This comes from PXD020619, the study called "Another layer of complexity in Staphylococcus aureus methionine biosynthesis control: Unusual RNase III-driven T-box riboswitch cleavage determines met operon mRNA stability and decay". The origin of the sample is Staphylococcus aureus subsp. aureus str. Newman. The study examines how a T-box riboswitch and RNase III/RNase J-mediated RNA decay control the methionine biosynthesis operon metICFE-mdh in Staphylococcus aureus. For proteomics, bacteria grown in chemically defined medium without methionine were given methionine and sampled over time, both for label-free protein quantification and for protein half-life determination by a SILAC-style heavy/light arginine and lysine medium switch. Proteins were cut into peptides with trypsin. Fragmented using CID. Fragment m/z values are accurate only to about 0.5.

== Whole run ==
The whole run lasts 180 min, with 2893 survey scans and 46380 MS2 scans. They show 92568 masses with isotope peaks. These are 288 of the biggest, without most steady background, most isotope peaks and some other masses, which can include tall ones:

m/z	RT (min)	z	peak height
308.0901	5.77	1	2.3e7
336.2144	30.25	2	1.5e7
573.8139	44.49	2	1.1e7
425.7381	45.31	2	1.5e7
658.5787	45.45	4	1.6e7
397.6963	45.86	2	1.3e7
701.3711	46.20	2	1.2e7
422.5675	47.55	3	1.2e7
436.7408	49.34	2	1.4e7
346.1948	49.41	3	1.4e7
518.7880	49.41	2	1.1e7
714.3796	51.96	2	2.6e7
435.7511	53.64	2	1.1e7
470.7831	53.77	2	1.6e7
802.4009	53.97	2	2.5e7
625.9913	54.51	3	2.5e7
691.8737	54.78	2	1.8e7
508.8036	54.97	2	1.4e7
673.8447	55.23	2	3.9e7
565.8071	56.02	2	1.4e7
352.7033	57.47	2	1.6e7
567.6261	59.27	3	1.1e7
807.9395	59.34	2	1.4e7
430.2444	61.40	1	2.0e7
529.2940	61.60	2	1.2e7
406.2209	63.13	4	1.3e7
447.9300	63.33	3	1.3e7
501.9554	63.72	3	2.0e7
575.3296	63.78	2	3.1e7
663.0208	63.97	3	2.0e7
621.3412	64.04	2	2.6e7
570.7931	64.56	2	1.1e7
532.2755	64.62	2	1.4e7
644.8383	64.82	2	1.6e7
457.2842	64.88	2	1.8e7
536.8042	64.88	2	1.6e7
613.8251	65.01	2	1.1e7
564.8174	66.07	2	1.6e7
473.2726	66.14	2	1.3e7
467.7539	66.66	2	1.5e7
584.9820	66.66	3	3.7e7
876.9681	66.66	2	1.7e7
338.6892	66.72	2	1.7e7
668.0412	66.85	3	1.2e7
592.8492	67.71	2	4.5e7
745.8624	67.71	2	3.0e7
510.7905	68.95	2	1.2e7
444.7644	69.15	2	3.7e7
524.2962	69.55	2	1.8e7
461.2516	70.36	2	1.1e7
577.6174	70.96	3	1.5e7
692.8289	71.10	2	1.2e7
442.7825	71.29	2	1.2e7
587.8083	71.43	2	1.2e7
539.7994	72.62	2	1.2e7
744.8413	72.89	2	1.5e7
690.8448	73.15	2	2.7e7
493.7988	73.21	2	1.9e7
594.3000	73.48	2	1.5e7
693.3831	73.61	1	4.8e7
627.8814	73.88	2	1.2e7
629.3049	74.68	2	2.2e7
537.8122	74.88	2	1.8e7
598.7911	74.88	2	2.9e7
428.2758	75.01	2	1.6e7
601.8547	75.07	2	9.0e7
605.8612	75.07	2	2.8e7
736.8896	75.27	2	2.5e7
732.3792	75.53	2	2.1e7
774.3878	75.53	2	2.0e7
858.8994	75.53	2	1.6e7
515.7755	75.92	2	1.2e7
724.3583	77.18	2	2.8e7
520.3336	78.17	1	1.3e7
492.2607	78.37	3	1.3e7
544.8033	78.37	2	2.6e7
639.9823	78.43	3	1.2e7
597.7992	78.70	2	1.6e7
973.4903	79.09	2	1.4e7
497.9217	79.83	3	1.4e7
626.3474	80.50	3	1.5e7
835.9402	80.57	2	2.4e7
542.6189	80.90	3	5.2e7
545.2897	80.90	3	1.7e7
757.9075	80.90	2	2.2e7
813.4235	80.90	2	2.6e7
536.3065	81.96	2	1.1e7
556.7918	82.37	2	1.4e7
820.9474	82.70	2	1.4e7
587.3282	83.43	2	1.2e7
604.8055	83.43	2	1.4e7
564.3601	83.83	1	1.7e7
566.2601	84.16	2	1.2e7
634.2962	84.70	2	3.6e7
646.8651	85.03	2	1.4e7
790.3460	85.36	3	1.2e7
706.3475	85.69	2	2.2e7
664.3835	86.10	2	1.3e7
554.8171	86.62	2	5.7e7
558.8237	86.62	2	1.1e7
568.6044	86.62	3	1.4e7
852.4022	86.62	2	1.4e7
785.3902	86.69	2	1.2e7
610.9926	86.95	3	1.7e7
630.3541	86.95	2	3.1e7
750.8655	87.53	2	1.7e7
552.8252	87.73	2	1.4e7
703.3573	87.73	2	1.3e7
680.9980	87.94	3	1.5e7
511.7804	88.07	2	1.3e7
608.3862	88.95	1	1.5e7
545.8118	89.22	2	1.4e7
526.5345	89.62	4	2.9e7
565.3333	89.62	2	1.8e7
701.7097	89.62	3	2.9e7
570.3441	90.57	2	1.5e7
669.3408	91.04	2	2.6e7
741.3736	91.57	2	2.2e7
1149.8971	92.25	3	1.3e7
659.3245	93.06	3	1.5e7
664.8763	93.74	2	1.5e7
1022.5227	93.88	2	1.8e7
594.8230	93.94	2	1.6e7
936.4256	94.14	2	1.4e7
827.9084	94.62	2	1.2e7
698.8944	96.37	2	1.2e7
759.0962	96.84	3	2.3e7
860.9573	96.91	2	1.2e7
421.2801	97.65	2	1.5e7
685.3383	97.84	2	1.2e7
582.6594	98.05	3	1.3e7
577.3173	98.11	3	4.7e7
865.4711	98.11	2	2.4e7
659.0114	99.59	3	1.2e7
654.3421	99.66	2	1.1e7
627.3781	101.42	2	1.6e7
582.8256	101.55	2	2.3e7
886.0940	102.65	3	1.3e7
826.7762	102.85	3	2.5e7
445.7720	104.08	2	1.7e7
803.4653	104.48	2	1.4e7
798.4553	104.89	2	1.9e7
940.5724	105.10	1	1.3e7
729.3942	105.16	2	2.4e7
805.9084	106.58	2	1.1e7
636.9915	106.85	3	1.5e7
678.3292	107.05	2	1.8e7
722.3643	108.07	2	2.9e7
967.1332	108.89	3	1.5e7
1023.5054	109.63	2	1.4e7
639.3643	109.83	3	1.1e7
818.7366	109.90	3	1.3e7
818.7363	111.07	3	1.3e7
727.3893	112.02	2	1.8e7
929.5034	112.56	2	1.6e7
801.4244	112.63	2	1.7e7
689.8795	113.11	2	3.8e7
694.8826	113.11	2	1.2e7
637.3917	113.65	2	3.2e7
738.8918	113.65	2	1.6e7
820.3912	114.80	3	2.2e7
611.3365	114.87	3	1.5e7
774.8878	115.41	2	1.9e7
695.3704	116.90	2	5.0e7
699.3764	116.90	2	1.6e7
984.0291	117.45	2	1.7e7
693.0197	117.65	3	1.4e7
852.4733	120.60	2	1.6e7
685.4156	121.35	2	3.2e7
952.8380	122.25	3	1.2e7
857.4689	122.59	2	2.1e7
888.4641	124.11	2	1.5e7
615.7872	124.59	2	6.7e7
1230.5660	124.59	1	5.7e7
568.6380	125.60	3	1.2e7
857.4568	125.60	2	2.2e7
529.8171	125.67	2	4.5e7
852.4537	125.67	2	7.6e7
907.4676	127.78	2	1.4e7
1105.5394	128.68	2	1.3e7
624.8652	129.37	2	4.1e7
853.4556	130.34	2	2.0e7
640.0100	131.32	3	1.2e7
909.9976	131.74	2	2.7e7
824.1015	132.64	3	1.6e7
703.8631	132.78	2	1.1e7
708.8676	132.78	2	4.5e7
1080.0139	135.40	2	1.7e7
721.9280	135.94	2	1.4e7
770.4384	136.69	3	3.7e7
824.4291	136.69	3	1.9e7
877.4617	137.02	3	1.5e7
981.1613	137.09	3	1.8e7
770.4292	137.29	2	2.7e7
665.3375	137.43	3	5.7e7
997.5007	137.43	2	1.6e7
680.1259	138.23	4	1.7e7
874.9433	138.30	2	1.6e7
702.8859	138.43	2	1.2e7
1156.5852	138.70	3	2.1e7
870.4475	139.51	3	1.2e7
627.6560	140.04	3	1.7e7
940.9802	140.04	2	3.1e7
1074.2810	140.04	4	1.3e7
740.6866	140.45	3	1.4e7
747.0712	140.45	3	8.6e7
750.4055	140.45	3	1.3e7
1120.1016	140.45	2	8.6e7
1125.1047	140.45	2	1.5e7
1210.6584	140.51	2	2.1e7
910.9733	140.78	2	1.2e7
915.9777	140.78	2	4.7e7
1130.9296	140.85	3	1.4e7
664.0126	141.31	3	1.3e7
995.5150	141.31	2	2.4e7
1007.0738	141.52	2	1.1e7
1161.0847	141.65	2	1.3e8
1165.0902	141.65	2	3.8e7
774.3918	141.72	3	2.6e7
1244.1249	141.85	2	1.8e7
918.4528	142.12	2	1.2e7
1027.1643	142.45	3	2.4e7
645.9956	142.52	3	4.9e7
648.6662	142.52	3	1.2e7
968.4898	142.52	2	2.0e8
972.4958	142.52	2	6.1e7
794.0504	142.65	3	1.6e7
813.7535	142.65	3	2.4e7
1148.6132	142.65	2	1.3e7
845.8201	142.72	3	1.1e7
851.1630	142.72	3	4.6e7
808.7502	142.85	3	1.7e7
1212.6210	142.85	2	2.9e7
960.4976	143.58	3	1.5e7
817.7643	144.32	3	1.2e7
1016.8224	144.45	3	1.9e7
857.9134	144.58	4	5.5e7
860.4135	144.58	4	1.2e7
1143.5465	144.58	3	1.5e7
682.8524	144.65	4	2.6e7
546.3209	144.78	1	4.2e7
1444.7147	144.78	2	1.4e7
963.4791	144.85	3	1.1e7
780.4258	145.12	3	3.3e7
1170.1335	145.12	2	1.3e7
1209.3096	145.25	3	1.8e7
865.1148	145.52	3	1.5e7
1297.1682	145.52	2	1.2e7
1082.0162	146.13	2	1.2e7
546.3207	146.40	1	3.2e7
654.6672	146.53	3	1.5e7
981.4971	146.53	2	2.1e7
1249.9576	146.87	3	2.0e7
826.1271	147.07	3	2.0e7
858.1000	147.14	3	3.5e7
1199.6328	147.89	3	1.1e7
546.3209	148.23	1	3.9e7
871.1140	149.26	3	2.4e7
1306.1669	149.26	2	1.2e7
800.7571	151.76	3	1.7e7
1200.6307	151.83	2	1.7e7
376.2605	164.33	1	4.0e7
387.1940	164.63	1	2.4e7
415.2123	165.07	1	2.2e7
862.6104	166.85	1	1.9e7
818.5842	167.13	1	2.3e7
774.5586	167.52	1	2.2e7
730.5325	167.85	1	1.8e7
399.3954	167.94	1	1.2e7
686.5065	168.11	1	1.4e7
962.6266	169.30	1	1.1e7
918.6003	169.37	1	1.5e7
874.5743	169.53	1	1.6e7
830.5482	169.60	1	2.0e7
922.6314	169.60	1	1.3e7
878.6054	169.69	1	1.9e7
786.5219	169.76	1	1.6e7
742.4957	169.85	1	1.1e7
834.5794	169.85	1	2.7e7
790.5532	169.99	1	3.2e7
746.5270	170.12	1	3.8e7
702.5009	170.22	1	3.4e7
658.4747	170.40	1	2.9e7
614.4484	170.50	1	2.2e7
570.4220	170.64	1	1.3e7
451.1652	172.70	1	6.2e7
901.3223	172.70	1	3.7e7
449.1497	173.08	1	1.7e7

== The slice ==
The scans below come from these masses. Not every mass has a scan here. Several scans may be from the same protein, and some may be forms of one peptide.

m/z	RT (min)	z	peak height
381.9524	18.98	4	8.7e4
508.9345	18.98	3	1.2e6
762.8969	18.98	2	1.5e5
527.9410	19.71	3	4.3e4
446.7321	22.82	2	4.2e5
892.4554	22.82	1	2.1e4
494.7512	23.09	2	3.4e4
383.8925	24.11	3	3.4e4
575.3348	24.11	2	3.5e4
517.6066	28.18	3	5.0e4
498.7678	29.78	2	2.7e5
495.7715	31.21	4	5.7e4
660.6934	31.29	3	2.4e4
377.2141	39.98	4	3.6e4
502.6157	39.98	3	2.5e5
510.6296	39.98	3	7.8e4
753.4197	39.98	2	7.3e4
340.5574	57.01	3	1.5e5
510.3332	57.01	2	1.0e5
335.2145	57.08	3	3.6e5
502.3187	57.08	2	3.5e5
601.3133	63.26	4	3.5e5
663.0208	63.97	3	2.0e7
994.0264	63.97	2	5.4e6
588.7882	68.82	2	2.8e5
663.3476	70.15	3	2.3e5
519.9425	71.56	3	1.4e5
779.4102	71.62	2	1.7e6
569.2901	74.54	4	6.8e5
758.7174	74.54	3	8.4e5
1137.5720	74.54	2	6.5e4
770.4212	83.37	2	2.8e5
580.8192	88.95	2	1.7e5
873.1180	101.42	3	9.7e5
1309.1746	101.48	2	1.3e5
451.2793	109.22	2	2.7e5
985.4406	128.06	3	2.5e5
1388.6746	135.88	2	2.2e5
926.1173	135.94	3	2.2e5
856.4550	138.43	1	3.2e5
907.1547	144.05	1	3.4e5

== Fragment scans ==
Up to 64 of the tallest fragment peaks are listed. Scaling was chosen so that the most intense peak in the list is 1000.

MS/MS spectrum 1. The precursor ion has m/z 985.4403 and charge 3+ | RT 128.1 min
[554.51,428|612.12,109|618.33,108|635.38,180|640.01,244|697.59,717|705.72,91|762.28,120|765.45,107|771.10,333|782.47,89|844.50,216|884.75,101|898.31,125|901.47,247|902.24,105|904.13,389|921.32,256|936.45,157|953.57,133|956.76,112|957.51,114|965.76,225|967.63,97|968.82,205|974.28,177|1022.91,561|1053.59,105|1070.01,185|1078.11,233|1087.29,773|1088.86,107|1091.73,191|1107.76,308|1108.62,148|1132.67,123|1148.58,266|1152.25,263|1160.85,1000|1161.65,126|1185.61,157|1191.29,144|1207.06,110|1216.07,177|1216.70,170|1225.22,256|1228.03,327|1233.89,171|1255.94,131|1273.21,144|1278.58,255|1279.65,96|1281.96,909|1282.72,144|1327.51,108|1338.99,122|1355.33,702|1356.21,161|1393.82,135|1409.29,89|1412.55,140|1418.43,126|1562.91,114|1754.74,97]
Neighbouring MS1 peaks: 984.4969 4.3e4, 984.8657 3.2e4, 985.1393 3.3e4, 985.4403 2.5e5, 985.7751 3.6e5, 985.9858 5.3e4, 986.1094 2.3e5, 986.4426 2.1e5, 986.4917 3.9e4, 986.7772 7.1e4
Assigned peaks: 1160.85: y20++, 1281.96: y22++, 1087.29: y19++, 697.59: y13++, 1355.33: y23++, 1022.91: y18++, 554.51: y10++, 904.13: y23+++, 771.10: y14++, 1107.76: y10, 1278.58: y12, 901.47: y16++, 640.01: y12++, 965.76: y17++, 844.50: y15++, 635.38: b5, 1108.62: y10 isotope, 1412.55: y24++, 1393.82: y13, 618.33: b5-NH3, 765.45: b6-NH3, 1279.65: y12 isotope, 782.47: b6
Interpretation: MNFNQFENQNFFN[Deamidated]GNPSDTFKDLGK
Certainty: favoured
Close rivals: MNFNQFENQNFFNGN[Deamidated]PSDTFKDLGK (outside chance)
From: Small heat shock protein (M1K003_0928, A0A2X3WAT2), if the peptide is right

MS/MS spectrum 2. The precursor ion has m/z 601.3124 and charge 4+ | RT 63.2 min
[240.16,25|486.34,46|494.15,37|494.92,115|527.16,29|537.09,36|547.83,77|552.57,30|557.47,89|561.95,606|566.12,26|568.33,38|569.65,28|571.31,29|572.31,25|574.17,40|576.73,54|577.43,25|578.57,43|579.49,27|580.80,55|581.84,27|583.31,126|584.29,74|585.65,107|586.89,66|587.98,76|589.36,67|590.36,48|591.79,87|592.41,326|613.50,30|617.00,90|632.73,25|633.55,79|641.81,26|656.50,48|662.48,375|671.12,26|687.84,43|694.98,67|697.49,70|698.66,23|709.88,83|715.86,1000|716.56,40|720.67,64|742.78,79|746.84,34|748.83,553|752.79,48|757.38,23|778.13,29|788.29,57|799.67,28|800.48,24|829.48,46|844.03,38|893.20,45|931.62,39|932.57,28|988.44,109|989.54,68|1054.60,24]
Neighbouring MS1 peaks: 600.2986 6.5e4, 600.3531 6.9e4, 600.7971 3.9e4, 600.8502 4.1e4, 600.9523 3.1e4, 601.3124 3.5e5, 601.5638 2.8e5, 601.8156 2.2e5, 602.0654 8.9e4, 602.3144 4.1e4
Assigned peaks: 715.86: y21+++, 748.83: y22+++, 662.48: y20+++, 585.65: b12++, 617.00: y12++, 709.88: y21-H2O+++ or b22+++, 694.98: y14++, 893.20: y18++, 613.50: y6, 240.16: b3-H2O
Interpretation: GTVC[Carbamidomethyl]SLGSHDGVGMVFGKPIAGKK
Certainty: secure
From: Type II NADH:quinone oxidoreductase (SAV0941, Q99VE0)

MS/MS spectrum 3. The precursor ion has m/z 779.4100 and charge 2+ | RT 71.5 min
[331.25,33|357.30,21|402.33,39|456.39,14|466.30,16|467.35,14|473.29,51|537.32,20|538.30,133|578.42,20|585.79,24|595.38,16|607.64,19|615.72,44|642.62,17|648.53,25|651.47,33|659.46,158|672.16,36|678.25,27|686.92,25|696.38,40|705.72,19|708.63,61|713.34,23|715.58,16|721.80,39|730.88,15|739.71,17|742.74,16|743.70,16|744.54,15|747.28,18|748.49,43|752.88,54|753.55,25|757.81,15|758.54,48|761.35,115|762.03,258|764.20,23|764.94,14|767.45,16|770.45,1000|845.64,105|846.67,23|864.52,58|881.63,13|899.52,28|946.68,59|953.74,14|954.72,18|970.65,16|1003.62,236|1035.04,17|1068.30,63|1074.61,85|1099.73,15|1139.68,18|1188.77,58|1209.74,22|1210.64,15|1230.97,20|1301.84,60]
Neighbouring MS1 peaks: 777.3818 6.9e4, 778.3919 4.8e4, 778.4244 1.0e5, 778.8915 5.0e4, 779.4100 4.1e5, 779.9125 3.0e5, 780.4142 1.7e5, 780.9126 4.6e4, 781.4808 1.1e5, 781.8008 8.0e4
Assigned peaks: 770.45: prec-H2O++, 1003.62: y10, 659.46: y6, 538.30: b5-NH3, 845.64: y8, 1074.61: y11, 1301.84: y13, 946.68: y9, 1188.77: y12, 473.29: y5, 758.54: y7, 696.38: b7-NH3, 402.33: y4, 331.25: y3, 651.47: y13++, 899.52: b9, 846.67: y8 isotope, 713.34: b7, 1209.74: b12-H2O
Interpretation: QQLNAGTSVWAAGVR
Certainty: secure
From: Type II NADH:quinone oxidoreductase (SAV0941, Q99VE0)

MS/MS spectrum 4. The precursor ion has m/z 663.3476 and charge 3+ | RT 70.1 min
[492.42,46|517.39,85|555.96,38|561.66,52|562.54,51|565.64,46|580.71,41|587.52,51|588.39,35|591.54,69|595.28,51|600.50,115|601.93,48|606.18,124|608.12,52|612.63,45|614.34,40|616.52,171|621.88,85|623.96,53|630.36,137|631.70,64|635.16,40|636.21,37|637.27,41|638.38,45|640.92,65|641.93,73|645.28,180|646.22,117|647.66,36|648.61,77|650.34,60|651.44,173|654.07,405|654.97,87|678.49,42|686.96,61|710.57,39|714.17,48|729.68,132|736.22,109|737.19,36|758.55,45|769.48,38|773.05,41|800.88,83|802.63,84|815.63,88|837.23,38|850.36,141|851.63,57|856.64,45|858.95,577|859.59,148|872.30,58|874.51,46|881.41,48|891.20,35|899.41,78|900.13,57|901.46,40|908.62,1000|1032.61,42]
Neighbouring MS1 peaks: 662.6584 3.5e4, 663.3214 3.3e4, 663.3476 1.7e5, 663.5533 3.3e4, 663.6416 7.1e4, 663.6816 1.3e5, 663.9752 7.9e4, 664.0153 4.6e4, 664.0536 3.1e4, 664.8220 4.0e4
Assigned peaks: 908.62: y17++, 858.95: y16++, 616.52: y6, 630.36: b12++ or a7, 729.68: y7, 606.18: y17+++, 815.63: y15++, 517.39: y5, 587.52: b6
Interpretation: TAVSNNADNKN[Deamidated]ELVSLAVK
Certainty: outside chance
Close rivals: TAVSNN[Deamidated]ADNKNELVSLAVK (outside chance); TAVSNNADN[Deamidated]KNELVSLAVK (outside chance); TAVSN[Deamidated]NADNKNELVSLAVK (outside chance)
From: Small ribosomal subunit protein bS20 (rpsT, A6QHC8), if the peptide is right

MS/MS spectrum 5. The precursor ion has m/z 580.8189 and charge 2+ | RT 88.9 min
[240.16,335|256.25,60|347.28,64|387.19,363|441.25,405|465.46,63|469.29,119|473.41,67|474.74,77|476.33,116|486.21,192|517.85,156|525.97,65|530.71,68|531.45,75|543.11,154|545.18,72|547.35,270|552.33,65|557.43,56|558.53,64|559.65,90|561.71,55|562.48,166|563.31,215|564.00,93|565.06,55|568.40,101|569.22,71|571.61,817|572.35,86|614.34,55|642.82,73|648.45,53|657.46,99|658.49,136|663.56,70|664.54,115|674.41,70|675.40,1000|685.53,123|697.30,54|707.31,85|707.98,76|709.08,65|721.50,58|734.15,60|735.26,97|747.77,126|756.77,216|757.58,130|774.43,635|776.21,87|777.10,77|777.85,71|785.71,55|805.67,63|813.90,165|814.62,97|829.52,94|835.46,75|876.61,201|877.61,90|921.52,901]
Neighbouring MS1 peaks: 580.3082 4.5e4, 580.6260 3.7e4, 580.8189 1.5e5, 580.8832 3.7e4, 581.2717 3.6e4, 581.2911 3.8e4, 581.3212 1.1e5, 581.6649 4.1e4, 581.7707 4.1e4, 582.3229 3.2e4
Assigned peaks: 675.40: y6, 921.52: y8, 571.61: prec-H2O++, 774.43: y7, 387.19: b3, 240.16: b2, 547.35: y5, 486.21: b4, 685.53: b6, 469.29: b4-NH3, 476.33: y4, 347.28: y3, 614.34: b5
Interpretation: [Delta:H(2)C(2)]-VNFVQAEVTK
Certainty: probable
From: Type II NADH:quinone oxidoreductase (SAV0941, Q99VE0)

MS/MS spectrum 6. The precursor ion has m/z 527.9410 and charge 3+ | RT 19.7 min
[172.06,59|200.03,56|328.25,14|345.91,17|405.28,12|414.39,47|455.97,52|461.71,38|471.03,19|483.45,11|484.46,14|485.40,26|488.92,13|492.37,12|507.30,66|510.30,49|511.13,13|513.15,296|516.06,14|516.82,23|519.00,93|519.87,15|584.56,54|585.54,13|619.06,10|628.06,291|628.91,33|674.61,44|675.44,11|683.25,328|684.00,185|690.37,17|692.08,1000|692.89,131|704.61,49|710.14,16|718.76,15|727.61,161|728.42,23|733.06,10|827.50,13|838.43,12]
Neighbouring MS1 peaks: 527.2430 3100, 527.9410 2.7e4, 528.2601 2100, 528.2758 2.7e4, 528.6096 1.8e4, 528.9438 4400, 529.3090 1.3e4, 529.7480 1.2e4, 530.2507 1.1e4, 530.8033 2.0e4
Assigned peaks: 692.08: y12++, 683.25: y12-H2O++ or y12-NH3++, 628.06: y11++, 727.61: y13++, 172.06: a2, 200.03: b2, 584.56: y10++, 704.61: b13++, 414.39: y7++, 485.40: y13+++
Interpretation: [Carbamidomethyl]-AAQSNLIHSNKADR
Certainty: probable
From: Small ribosomal subunit protein bS20 (rpsT, A6QHC8)

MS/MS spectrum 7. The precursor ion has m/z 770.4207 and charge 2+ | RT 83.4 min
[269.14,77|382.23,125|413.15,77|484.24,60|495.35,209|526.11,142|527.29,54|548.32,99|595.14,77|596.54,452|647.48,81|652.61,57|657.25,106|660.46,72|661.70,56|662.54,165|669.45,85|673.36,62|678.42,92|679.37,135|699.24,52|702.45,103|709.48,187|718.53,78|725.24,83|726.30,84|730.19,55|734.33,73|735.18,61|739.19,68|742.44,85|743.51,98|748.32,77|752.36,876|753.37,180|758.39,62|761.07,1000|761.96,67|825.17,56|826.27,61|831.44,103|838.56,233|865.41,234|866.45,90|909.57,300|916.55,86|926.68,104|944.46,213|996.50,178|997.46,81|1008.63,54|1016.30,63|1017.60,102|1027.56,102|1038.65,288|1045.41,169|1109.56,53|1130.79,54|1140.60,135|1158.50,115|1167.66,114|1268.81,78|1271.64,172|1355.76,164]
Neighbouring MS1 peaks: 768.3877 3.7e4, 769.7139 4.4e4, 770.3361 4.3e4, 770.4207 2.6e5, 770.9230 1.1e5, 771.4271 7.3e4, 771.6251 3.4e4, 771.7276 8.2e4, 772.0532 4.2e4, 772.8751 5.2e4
Assigned peaks: 761.07: prec-H2O++, 596.54: y5, 909.57: y8, 1038.65: y9, 838.56: y7, 944.46: b9, 495.35: y4, 709.48: y6, 1271.64: b12, 1045.41: b10, 1355.76: y12, 1140.60: b11-H2O, 382.23: y3, 1158.50: b11, 1167.66: y10, 702.45: b7, 831.44: b8, 1027.56: b10-H2O, 678.42: y12++, 669.45: y12-H2O++, 1268.81: y11, 269.14: y2, 484.24: b5-H2O
Interpretation: AISTEEAEITLINK[Label:13C(6)15N(2)]
Certainty: secure
From: Type II NADH:quinone oxidoreductase (SAV0941, Q99VE0)

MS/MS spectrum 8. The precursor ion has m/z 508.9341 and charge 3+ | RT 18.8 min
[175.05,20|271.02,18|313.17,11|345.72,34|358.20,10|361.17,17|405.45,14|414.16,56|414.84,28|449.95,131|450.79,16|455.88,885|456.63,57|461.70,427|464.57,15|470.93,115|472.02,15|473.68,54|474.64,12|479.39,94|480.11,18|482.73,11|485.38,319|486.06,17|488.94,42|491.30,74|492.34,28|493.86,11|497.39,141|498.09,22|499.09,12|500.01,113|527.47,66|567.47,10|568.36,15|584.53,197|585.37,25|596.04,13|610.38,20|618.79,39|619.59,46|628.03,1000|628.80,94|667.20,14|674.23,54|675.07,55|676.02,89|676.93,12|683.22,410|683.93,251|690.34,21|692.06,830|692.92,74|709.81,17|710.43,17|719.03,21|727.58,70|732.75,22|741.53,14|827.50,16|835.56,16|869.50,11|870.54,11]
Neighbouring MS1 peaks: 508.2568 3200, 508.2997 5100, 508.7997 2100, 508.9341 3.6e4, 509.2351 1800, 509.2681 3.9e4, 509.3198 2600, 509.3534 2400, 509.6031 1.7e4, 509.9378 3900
Against scan 6, the neutral mass is about 57.02 Da lighter. Recurring here: scan 6's y7++, y10++, y11++, y12++, y13++ and y13+++. Moved by the same mass, divided by the ion's charge: that scan's b13++ to 676.02.
Assigned peaks: 628.03: y11++, 692.06: y12++, 461.70: b9++ or y12+++, 485.38: y13+++, 584.53: y10++, 470.93: y8++, 479.39: y13-H2O+++, 676.02: b13++, 727.58: y13++, 527.47: y9++, 414.16: y7++, 345.72: y6++, 690.34: y6
Interpretation: AAQSNLIHSNKADR
Certainty: secure
From: Small ribosomal subunit protein bS20 (rpsT, A6QHC8)

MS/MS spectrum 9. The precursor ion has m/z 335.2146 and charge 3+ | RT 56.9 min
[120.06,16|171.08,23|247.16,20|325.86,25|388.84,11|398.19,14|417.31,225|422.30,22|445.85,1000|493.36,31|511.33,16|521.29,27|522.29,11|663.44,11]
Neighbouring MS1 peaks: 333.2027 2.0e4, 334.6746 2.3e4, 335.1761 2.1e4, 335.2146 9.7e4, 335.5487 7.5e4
Assigned peaks: 445.85: y9++, 417.31: y8++, 171.08: b2, 422.30: y3, 120.06: imm. F, 511.33: b6, 398.19: b5, 663.44: y6
Interpretation: IGGIGLAFKK
Certainty: secure
From: Type II NADH:quinone oxidoreductase (SAV0941, Q99VE0)

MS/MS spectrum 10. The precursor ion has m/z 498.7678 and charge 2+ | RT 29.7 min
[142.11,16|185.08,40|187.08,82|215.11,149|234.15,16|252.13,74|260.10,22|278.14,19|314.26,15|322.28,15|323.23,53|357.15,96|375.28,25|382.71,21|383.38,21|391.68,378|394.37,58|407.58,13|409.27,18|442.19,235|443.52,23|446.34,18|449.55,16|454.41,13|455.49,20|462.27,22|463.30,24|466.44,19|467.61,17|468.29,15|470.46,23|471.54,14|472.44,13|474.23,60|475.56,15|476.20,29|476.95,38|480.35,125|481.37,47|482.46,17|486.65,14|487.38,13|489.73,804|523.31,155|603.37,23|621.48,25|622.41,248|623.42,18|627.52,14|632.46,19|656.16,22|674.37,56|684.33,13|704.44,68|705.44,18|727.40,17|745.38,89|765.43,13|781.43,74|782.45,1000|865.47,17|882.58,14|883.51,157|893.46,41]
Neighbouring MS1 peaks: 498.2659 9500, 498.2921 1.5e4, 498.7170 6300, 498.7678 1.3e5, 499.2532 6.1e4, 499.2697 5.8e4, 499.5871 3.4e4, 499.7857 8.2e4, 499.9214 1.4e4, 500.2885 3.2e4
Assigned peaks: 782.45: y7, 489.73: prec-H2O++, 391.68: y7++, 622.41: y6, 442.19: y8++, 883.51: y8, 523.31: y5, 215.11: b2, 357.15: b3-H2O, 745.38: b7, 187.08: a2, 252.13: y2, 474.23: b4, 394.37: y4, 674.37: b6, 323.23: y3, 375.28: b3, 603.37: b5, 382.71: y7-H2O++, 623.42: y6 isotope
Interpretation: ITC[Carbamidomethyl]VEAAPK[Label:13C(6)15N(2)]
Certainty: secure
From: Type II NADH:quinone oxidoreductase (SAV0941, Q99VE0)

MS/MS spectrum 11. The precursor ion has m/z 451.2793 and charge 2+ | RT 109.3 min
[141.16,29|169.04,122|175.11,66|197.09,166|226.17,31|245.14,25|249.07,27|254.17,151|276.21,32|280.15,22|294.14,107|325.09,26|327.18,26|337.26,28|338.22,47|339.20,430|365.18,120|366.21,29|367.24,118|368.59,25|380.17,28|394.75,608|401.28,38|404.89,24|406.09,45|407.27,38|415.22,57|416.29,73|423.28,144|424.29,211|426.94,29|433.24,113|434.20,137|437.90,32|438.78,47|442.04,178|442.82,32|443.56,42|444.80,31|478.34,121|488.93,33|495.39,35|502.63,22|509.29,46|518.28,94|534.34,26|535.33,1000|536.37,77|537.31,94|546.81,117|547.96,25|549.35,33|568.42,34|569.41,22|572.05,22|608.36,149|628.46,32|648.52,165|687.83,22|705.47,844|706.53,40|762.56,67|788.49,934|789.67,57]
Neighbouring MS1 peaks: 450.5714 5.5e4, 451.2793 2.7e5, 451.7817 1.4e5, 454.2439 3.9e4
Assigned peaks: 535.33: y5, 705.47: y7, 339.20: a4, 424.29: b5, 197.09: b2, 648.52: y6, 254.17: b3, 608.36: b7, 169.04: a2, 478.34: y4, 365.18: y3, 367.24: b4, 294.14: y2, 537.31: b6, 518.28: y5-NH3, 536.37: y5 isotope, 706.53: y7 isotope, 276.21: y2-H2O, 226.17: a3, 366.21: y3 isotope
Interpretation: [Delta:H(2)C(2)]-IGGIGLAFK
Certainty: uncertain
From: Type II NADH:quinone oxidoreductase (SAV0941, Q99VE0), if the peptide is right

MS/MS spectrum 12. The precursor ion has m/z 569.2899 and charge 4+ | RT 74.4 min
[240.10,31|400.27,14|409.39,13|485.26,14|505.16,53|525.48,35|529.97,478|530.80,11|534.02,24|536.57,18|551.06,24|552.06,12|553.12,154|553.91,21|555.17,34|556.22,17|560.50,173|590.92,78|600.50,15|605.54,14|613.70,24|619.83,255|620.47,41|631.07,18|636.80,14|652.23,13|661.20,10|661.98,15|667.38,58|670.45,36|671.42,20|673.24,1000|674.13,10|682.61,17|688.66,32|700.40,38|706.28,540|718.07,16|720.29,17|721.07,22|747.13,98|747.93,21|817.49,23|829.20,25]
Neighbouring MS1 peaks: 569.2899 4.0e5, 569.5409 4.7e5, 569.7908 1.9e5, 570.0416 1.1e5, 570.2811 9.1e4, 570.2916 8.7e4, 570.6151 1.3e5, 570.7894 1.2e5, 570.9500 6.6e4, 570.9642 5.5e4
Against scan 2, this peptide measures about 128.09 Da lighter. Shifted by that mass, divided by the ion's charge: that scan's y18++ to 829.20 (y17++ here), y20+++ to 619.83 (y19+++ here), y21+++ to 673.24 (y20+++ here), y22+++ to 706.28 (y21+++ here).
Assigned peaks: 673.24: y20+++, 706.28: y21+++, 619.83: y19+++, 553.12: y11++ or y17+++, 670.45: y7, 688.66: y14++, 240.10: b3-H2O, 829.20: y17++, 817.49: y8, 671.42: y7 isotope
Interpretation: GTVC[Carbamidomethyl]SLGSHDGVGMVFGKPIAGK
Certainty: secure
From: Type II NADH:quinone oxidoreductase (SAV0941, Q99VE0)

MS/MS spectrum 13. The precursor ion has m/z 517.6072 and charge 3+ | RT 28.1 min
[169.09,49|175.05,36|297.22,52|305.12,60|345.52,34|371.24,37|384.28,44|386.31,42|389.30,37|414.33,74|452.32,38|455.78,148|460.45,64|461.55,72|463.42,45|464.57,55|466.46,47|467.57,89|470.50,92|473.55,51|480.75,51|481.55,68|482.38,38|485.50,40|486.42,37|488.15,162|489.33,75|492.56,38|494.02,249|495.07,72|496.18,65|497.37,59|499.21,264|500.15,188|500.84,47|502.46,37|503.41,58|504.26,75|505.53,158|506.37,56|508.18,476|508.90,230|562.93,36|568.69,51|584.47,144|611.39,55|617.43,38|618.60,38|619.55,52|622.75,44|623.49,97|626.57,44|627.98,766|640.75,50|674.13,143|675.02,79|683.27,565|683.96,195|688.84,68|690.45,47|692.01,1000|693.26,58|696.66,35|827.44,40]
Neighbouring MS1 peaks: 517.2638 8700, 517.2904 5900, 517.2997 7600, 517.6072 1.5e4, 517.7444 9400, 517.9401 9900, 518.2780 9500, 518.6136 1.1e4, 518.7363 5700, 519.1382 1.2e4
Against scan 8, this peptide measures about 26.02 Da heavier. The peaks in common include that scan's y6, y7++, y8++, y10++, y11++ and y12++.
Assigned peaks: 692.01: y12++, 627.98: y11++, 455.78: y12-H2O+++, 584.47: y10++, 470.50: y8++, 414.33: y7++, 611.39: b6, 297.22: b3, 169.09: b2, 690.45: y6, 384.28: b4, 827.44: y7, 175.05: y1
Interpretation: [Delta:H(2)C(2)]-AAQSNLIHSNKADR
Certainty: favoured
From: Small ribosomal subunit protein bS20 (rpsT, A6QHC8), if the peptide is right

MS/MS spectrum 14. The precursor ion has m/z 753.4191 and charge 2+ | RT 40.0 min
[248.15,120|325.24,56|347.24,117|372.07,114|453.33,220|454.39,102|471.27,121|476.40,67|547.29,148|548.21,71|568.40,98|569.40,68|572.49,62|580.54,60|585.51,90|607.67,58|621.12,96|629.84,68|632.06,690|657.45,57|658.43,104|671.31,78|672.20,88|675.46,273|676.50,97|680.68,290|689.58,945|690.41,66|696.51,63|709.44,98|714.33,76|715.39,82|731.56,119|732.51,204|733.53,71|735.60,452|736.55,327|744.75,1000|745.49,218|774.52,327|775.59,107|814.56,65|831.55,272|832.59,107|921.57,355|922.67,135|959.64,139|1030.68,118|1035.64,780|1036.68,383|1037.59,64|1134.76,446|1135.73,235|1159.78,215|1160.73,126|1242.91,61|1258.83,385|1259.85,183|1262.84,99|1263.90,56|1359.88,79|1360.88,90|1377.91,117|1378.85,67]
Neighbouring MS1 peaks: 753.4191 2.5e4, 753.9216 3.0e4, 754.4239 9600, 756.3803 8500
Compared with scan 5, the neutral mass is about 345.20 Da heavier. Shared peaks include scan 5's y3, y4, y5, y6, y7 and y8. Moved by the same mass: that scan's b2 to 585.51 (b5 here), b3 to 732.51 (b6 here), b4 to 831.55 (b7 here), b5 to 959.64 (b8 here), b6 to 1030.68 (b9 here).
Assigned peaks: 744.75: prec-H2O++, 689.58: y12++, 1035.64: y9, 632.06: y11++, 1134.76: y10, 1258.83: b11, 1036.68: y9 isotope, 921.57: y8, 774.52: y7, 680.68: b12++ or y12-H2O++, 675.46: y6, 831.55: b7, 1135.73: y10 isotope, 453.33: b4-H2O, 1159.78: b10, 732.51: b6, 1259.85: b11 isotope, 547.29: y5, 959.64: b8, 922.67: y8 isotope, 1160.73: b10 isotope, 471.27: b4, 248.15: y2, 1030.68: b9, 347.24: y3, 1377.91: y12, 775.59: y7 isotope, 832.59: b7 isotope, 658.43: y6-NH3, 1262.84: y11, 568.40: b5-NH3, 676.50: y6 isotope, 1360.88: y12-NH3, 585.51: b5, 715.39: b6-NH3, 714.33: b6-H2O, 548.21: y5 isotope, 733.53: b6 isotope, 1378.85: y12 isotope, 476.40: y4, 814.56: b7-NH3, 580.54: b10++, 657.45: y6-H2O, 1263.90: y11 isotope
Interpretation: KDKVNFVQAEVTK
Certainty: secure
From: Type II NADH:quinone oxidoreductase (SAV0941, Q99VE0)

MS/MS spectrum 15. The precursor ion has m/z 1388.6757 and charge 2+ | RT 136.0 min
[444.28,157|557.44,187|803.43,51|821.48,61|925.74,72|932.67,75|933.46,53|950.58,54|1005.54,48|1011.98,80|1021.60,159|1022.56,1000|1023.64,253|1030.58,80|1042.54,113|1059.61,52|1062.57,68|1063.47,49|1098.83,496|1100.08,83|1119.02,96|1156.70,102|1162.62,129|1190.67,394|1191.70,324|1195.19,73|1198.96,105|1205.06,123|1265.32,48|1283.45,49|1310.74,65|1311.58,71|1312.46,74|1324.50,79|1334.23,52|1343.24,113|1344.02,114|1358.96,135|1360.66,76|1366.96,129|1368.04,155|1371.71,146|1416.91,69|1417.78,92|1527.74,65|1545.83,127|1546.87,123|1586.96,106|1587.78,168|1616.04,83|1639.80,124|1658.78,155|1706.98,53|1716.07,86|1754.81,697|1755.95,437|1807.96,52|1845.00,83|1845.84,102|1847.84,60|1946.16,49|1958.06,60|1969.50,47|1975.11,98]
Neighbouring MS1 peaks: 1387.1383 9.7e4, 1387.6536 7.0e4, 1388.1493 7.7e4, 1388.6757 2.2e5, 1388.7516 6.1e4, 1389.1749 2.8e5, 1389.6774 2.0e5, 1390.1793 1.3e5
Assigned peaks: 1022.56: b9, 1754.81: y16, 1098.83: y20++, 1755.95: y16 isotope, 1190.67: b11, 1191.70: b11 isotope, 1023.64: b9 isotope, 557.44: y5, 444.28: y4, 1658.78: b15, 1162.62: a11, 1545.83: b14, 1639.80: y15-H2O, 1546.87: b14 isotope, 1586.96: y14, 1845.84: b17 isotope, 1716.07: b16, 1845.00: b17, 1360.66: y12, 932.67: y8, 1416.91: b13, 1527.74: b14-H2O, 803.43: y7, 1005.54: b9-NH3
Interpretation: [Gln->pyro-Glu]-QLLQDLGRDPAPEEIGEEMDLPAEK
Certainty: probable
From: RNA polymerase sigma factor SigA (sigA, P0A0I8)

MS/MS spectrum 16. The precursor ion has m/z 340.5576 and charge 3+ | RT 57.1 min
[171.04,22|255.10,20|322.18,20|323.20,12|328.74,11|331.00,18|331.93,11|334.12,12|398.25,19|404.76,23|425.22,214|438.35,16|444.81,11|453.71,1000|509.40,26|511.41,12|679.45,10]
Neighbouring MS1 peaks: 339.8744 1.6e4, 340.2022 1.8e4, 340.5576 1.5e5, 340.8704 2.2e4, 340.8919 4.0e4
Compared with scan 9, this peptide measures about 16.03 Da heavier. The peaks in common include scan 9's b2 and b5. Moved by the same mass, divided by the ion's charge: that scan's y6 to 679.45, y8++ to 425.22, y9++ to 453.71.
Assigned peaks: 453.71: y9++, 425.22: y8++, 509.40: y4, 171.04: b2, 398.25: b5, 679.45: y6
Interpretation: IGGIGLAFK[Label:13C(6)15N(2)]K[Label:13C(6)15N(2)]
Certainty: secure
From: Type II NADH:quinone oxidoreductase (SAV0941, Q99VE0)

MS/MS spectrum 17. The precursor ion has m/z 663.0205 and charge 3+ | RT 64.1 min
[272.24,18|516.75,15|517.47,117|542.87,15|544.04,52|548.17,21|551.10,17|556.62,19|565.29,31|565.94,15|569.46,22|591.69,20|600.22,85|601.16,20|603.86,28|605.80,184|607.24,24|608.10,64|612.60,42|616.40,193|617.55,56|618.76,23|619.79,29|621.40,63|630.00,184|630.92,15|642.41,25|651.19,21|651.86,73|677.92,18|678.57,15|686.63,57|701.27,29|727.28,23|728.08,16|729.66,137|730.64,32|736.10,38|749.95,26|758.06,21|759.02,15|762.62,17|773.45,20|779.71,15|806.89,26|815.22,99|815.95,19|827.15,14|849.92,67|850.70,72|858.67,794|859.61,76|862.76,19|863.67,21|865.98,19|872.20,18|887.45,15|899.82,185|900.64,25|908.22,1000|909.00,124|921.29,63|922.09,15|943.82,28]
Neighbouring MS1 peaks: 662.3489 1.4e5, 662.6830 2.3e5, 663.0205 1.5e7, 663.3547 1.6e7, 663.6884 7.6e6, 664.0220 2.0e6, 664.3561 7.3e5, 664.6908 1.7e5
Assigned peaks: 908.22: y17++, 858.67: y8, 616.40: y6, 630.00: b12++, 605.80: y17+++, 729.66: y7, 517.47: y5, 815.22: y15++, 859.61: y8 isotope, 608.10: y11++, 921.29: b18++, 686.63: b13++, 617.55: y6 isotope, 736.10: b14++, 730.64: y7 isotope, 701.27: y13++, 943.82: y18++, 569.46: b6-H2O, 758.06: y14++
Interpretation: TAVSNNADNKNELVSLAVK
Certainty: secure
From: Small ribosomal subunit protein bS20 (rpsT, A6QHC8)

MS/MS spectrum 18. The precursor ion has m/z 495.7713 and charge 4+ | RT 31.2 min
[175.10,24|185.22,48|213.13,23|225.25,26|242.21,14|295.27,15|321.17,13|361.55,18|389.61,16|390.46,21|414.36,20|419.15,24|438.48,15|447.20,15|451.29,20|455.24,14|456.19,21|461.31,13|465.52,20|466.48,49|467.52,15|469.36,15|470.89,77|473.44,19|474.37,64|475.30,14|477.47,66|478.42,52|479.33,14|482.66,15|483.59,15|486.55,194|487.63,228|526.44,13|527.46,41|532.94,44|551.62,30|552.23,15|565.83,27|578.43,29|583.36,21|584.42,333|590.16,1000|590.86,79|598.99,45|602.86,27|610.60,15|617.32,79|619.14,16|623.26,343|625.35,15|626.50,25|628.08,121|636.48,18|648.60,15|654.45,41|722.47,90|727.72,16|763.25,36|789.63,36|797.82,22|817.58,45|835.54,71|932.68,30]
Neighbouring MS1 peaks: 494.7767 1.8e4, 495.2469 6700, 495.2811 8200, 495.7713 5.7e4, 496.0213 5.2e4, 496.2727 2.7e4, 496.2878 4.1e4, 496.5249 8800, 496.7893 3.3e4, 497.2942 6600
Against scan 8, this peptide measures about 455.28 Da heavier. Shared peaks include scan 8's y8++, y10++ and y11++.
Assigned peaks: 590.16: y16+++, 623.26: y17+++, 584.42: y10++, 628.08: y11++, 470.89: y8++, 185.22: a2, 175.10: y1, 213.13: b2, 456.19: b4
Interpretation: LVDKAAQSNLIHSNKADR
Certainty: secure
From: Small ribosomal subunit protein bS20 (rpsT, A6QHC8)

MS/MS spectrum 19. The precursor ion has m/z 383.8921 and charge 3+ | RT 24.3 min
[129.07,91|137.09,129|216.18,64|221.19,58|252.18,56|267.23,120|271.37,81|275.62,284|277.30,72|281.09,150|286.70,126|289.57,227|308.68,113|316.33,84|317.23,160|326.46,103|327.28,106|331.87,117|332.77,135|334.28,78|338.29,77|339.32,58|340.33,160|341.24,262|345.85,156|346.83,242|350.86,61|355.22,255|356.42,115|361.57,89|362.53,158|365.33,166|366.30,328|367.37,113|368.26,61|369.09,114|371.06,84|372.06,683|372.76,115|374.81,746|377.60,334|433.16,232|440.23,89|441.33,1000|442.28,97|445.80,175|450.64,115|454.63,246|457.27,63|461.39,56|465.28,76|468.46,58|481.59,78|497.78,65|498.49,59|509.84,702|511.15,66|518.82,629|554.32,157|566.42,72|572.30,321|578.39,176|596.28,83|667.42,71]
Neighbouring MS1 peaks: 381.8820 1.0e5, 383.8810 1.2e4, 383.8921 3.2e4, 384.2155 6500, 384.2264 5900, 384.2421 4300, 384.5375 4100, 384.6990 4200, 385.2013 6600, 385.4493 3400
Assigned peaks: 441.33: y4, 518.82: y9++, 572.30: y5, 355.22: b6++, 578.39: b5, 340.33: y3, 286.70: y5++, 442.28: y4 isotope, 465.28: b4, 667.42: y6-H2O, 498.49: b9++, 221.19: y4++, 252.18: y2-NH3
Interpretation: IK[Label:13C(6)15N(2)]SQLMTANK[Label:13C(6)15N(2)]
Certainty: secure
From: Small ribosomal subunit protein bS20 (rpsT, A6QHC8)

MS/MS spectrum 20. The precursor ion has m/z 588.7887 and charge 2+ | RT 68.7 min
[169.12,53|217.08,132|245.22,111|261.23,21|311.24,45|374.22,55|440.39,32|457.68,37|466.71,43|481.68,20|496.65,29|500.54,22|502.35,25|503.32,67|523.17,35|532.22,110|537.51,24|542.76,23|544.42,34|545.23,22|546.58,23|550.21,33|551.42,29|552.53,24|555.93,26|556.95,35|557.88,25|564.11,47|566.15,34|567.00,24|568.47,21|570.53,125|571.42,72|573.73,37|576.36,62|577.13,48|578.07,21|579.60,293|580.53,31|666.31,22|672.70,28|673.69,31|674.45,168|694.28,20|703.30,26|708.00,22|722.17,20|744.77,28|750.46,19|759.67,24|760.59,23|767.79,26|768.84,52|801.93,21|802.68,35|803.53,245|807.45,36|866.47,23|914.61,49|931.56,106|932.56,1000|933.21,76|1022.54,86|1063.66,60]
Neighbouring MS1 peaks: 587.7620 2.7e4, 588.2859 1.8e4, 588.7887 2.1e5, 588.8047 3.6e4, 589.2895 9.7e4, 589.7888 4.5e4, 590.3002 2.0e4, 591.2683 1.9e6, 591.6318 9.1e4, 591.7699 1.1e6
Assigned peaks: 932.56: y8, 579.60: prec-H2O++, 803.53: y7, 674.45: y6, 217.08: a2, 570.53: y5-NH3, 245.22: b2, 532.22: y9++, 1022.54: b9, 503.32: b4, 1063.66: y9, 374.22: b3, 914.61: y8-H2O, 311.24: y3, 440.39: y4, 866.47: b7
Interpretation: LMEESFEGVK[Label:13C(6)15N(2)]
Certainty: secure
From: Type II NADH:quinone oxidoreductase (SAV0941, Q99VE0)

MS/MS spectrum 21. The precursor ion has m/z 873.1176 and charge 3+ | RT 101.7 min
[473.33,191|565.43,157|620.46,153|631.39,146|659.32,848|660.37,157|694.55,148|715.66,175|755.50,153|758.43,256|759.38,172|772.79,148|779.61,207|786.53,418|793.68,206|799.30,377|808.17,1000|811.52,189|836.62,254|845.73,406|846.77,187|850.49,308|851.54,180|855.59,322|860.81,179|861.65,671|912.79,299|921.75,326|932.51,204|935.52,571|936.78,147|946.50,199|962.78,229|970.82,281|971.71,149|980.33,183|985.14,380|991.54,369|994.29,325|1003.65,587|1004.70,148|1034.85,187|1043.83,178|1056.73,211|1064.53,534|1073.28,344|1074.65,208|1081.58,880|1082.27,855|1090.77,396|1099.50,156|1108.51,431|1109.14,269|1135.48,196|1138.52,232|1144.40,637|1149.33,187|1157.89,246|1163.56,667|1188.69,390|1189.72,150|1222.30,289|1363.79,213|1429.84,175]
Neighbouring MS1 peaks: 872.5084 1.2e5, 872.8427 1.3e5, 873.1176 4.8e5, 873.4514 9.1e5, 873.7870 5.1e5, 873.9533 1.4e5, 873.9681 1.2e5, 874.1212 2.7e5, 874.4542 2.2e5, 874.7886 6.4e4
Relative to scan 3, this peptide measures about 1059.53 Da heavier. The peaks in common include scan 3's y5, y7, y8, y9, y10 and y11.
Assigned peaks: 808.17: b15++, 659.32: y6 or b12++, 1144.40: b22++, 1003.65: y10, 1108.51: b21++ or y21++, 845.73: y8, 1188.69: y12 or b11, 1073.28: b20++, 994.29: y19++, 1222.30: b24++, 758.43: y7, 836.62: b16++, 1157.89: y22++, 1074.65: y11, 779.61: y15++, 932.51: b9, 946.50: y9, 473.33: y5, 846.77: y8 isotope, 980.33: b19++, 1043.83: y20++, 1429.84: y14 or b13, 715.66: y14++ or b13++, 1004.70: y10 isotope, 936.78: y18++, 631.39: b6
Interpretation: GFVVEVDGEKQQLNAGTSVWAAGVR
Certainty: secure
From: Type II NADH:quinone oxidoreductase (SAV0941, Q99VE0)

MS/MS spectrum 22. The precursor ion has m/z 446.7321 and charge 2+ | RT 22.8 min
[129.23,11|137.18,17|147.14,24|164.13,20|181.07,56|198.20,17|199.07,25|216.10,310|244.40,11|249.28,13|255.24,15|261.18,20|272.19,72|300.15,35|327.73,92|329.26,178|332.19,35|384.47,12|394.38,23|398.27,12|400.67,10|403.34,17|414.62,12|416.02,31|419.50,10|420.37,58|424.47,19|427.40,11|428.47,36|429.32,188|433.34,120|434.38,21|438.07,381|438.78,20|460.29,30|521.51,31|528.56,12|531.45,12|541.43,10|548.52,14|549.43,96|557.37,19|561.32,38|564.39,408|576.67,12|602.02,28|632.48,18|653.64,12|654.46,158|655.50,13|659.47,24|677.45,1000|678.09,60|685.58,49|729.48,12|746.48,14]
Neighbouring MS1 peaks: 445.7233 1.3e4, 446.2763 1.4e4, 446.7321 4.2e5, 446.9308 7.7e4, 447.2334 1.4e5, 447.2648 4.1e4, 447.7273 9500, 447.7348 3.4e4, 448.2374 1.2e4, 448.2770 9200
Assigned peaks: 677.45: y6, 564.39: y5, 438.07: prec-H2O++, 216.10: b2, 329.26: b3, 433.34: y4, 561.32: b5, 332.19: y3, 460.29: b4, 199.07: b2-NH3, 147.14: y1, 659.47: y6-H2O, 434.38: y4 isotope
Interpretation: SQLMTANK
Certainty: secure
From: Small ribosomal subunit protein bS20 (rpsT, A6QHC8)

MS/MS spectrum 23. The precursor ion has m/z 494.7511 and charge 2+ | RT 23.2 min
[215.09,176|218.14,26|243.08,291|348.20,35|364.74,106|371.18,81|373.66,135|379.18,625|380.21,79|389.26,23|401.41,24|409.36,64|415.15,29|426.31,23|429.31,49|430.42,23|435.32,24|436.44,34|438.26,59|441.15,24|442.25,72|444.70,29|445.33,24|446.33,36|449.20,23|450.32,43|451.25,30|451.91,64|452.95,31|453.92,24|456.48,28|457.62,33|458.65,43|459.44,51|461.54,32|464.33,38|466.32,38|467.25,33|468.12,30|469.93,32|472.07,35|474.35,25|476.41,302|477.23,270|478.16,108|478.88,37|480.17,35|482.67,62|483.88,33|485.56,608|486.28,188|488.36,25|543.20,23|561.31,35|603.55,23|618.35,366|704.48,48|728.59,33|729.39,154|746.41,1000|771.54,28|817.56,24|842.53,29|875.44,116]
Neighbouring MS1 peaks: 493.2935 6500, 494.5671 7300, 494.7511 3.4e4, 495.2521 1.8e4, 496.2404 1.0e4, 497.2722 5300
Assigned peaks: 746.41: y7, 485.56: prec-H2O++, 618.35: y6, 243.08: b2, 215.09: a2, 729.39: y7-NH3, 373.66: y7++, 875.44: y8, 364.74: y7-H2O++, 371.18: b3, 446.33: y4, 561.31: y5, 842.53: b8, 218.14: y2
Interpretation: IEQGDEVAK
Certainty: secure
From: RNA polymerase sigma factor SigA (sigA, P0A0I8)

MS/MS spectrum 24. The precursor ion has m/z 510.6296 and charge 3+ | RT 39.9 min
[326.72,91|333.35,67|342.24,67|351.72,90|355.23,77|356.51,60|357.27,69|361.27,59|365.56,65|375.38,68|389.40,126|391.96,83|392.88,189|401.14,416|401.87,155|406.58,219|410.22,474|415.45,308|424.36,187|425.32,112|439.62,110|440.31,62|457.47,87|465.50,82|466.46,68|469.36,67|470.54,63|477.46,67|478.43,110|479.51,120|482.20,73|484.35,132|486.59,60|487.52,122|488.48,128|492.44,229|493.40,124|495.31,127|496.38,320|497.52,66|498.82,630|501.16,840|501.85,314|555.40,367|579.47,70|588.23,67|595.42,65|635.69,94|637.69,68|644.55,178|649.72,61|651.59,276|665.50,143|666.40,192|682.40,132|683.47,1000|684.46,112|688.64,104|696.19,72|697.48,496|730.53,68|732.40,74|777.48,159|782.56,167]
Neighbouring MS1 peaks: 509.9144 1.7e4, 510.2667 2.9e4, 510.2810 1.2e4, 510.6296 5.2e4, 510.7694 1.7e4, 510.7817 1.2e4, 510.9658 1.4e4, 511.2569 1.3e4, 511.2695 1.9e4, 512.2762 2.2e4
Assigned peaks: 683.47: y6, 697.48: y12++, 555.40: y5, 415.45: b7-H2O++, 424.36: b7++, 782.56: y7, 484.35: y4, 488.48: b8++, 487.52: b4, 684.46: y6 isotope, 688.64: b12++ or y12-H2O++, 391.96: y7++, 465.50: y8++ or y12+++, 355.23: y3, 730.53: b6-H2O, 342.24: y6++, 469.36: b4-H2O
Interpretation: K[Label:13C(6)15N(2)]DK[Label:13C(6)15N(2)]VNFVQAEVTK[Label:13C(6)15N(2)]
Certainty: secure
From: Type II NADH:quinone oxidoreductase (SAV0941, Q99VE0)

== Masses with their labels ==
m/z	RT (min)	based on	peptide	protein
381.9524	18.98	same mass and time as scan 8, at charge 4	AAQSNLIHSNKADR	rpsT
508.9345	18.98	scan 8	AAQSNLIHSNKADR	rpsT
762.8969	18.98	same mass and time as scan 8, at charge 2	AAQSNLIHSNKADR	rpsT
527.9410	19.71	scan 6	[Carbamidomethyl]-AAQSNLIHSNKADR	rpsT
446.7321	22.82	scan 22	SQLMTANK	rpsT
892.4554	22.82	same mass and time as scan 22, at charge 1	SQLMTANK	rpsT
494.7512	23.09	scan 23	IEQGDEVAK	sigA
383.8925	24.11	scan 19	IK[Label:13C(6)15N(2)]SQLMTANK[Label:13C(6)15N(2)]	rpsT
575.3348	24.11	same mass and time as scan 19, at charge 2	IK[Label:13C(6)15N(2)]SQLMTANK[Label:13C(6)15N(2)]	rpsT
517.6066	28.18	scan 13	[Delta:H(2)C(2)]-AAQSNLIHSNKADR (uncertain)	rpsT, if the peptide is right
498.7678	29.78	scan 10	ITC[Carbamidomethyl]VEAAPK[Label:13C(6)15N(2)]	SAV0941
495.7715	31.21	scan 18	LVDKAAQSNLIHSNKADR	rpsT
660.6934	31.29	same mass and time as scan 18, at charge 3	LVDKAAQSNLIHSNKADR	rpsT
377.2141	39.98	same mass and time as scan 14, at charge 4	KDKVNFVQAEVTK	SAV0941
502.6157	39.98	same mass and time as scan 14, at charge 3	KDKVNFVQAEVTK	SAV0941
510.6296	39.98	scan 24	K[Label:13C(6)15N(2)]DK[Label:13C(6)15N(2)]VNFVQAEVTK[Label:13C(6)15N(2)]	SAV0941
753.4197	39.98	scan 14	KDKVNFVQAEVTK	SAV0941
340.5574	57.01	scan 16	IGGIGLAFK[Label:13C(6)15N(2)]K[Label:13C(6)15N(2)]	SAV0941
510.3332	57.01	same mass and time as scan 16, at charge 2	IGGIGLAFK[Label:13C(6)15N(2)]K[Label:13C(6)15N(2)]	SAV0941
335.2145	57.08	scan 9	IGGIGLAFKK	SAV0941
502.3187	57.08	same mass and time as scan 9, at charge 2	IGGIGLAFKK	SAV0941
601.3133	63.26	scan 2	GTVC[Carbamidomethyl]SLGSHDGVGMVFGKPIAGKK	SAV0941
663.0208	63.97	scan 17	TAVSNNADNKNELVSLAVK	rpsT
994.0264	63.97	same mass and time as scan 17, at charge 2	TAVSNNADNKNELVSLAVK	rpsT
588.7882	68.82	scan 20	LMEESFEGVK[Label:13C(6)15N(2)]	SAV0941
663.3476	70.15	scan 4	TAVSNNADNKN[Deamidated]ELVSLAVK (only a guess)	rpsT, if the peptide is right
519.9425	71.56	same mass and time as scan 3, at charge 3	QQLNAGTSVWAAGVR	SAV0941
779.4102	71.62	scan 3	QQLNAGTSVWAAGVR	SAV0941
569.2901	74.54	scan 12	GTVC[Carbamidomethyl]SLGSHDGVGMVFGKPIAGK	SAV0941
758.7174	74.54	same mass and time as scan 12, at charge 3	GTVC[Carbamidomethyl]SLGSHDGVGMVFGKPIAGK	SAV0941
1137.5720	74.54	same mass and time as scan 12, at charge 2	GTVC[Carbamidomethyl]SLGSHDGVGMVFGKPIAGK	SAV0941
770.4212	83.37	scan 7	AISTEEAEITLINK[Label:13C(6)15N(2)]	SAV0941
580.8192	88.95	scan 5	[Delta:H(2)C(2)]-VNFVQAEVTK	SAV0941
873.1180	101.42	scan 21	GFVVEVDGEKQQLNAGTSVWAAGVR	SAV0941
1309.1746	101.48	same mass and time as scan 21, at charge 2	GFVVEVDGEKQQLNAGTSVWAAGVR	SAV0941
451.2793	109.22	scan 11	[Delta:H(2)C(2)]-IGGIGLAFK (uncertain)	SAV0941, if the peptide is right
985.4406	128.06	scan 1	MNFNQFENQNFFN[Deamidated]GNPSDTFKDLGK (uncertain)	Small heat shock protein (A0A2X3WAT2), if the peptide is right
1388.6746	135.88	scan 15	[Gln->pyro-Glu]-QLLQDLGRDPAPEEIGEEMDLPAEK	sigA
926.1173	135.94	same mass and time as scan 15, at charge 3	[Gln->pyro-Glu]-QLLQDLGRDPAPEEIGEEMDLPAEK	sigA
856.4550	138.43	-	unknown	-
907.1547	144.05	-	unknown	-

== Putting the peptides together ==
- Scans 2, 3, 5, 7, 9, 10, 12, 14, 16, 20, 21 and 24: 10 peptides of Type II NADH:quinone oxidoreductase (SAV0941, Q99VE0). These scans cover residues 27-40, 73-85, 197-205, 242-266, 270-279, 351-374 and 390-399 of its 402 residues. Scan 11 may belong here too.
- Scans 6, 8, 17, 18, 19 and 22: 5 peptides of Small ribosomal subunit protein bS20 (rpsT, A6QHC8). These scans cover residues 37-83 of its 83 residues. Scans 4 and 13 may belong here too.
- Scans 15 and 23: 2 peptides of RNA polymerase sigma factor SigA (sigA, P0A0I8). These scans cover residues 124-132 and 225-249 of its 368 residues.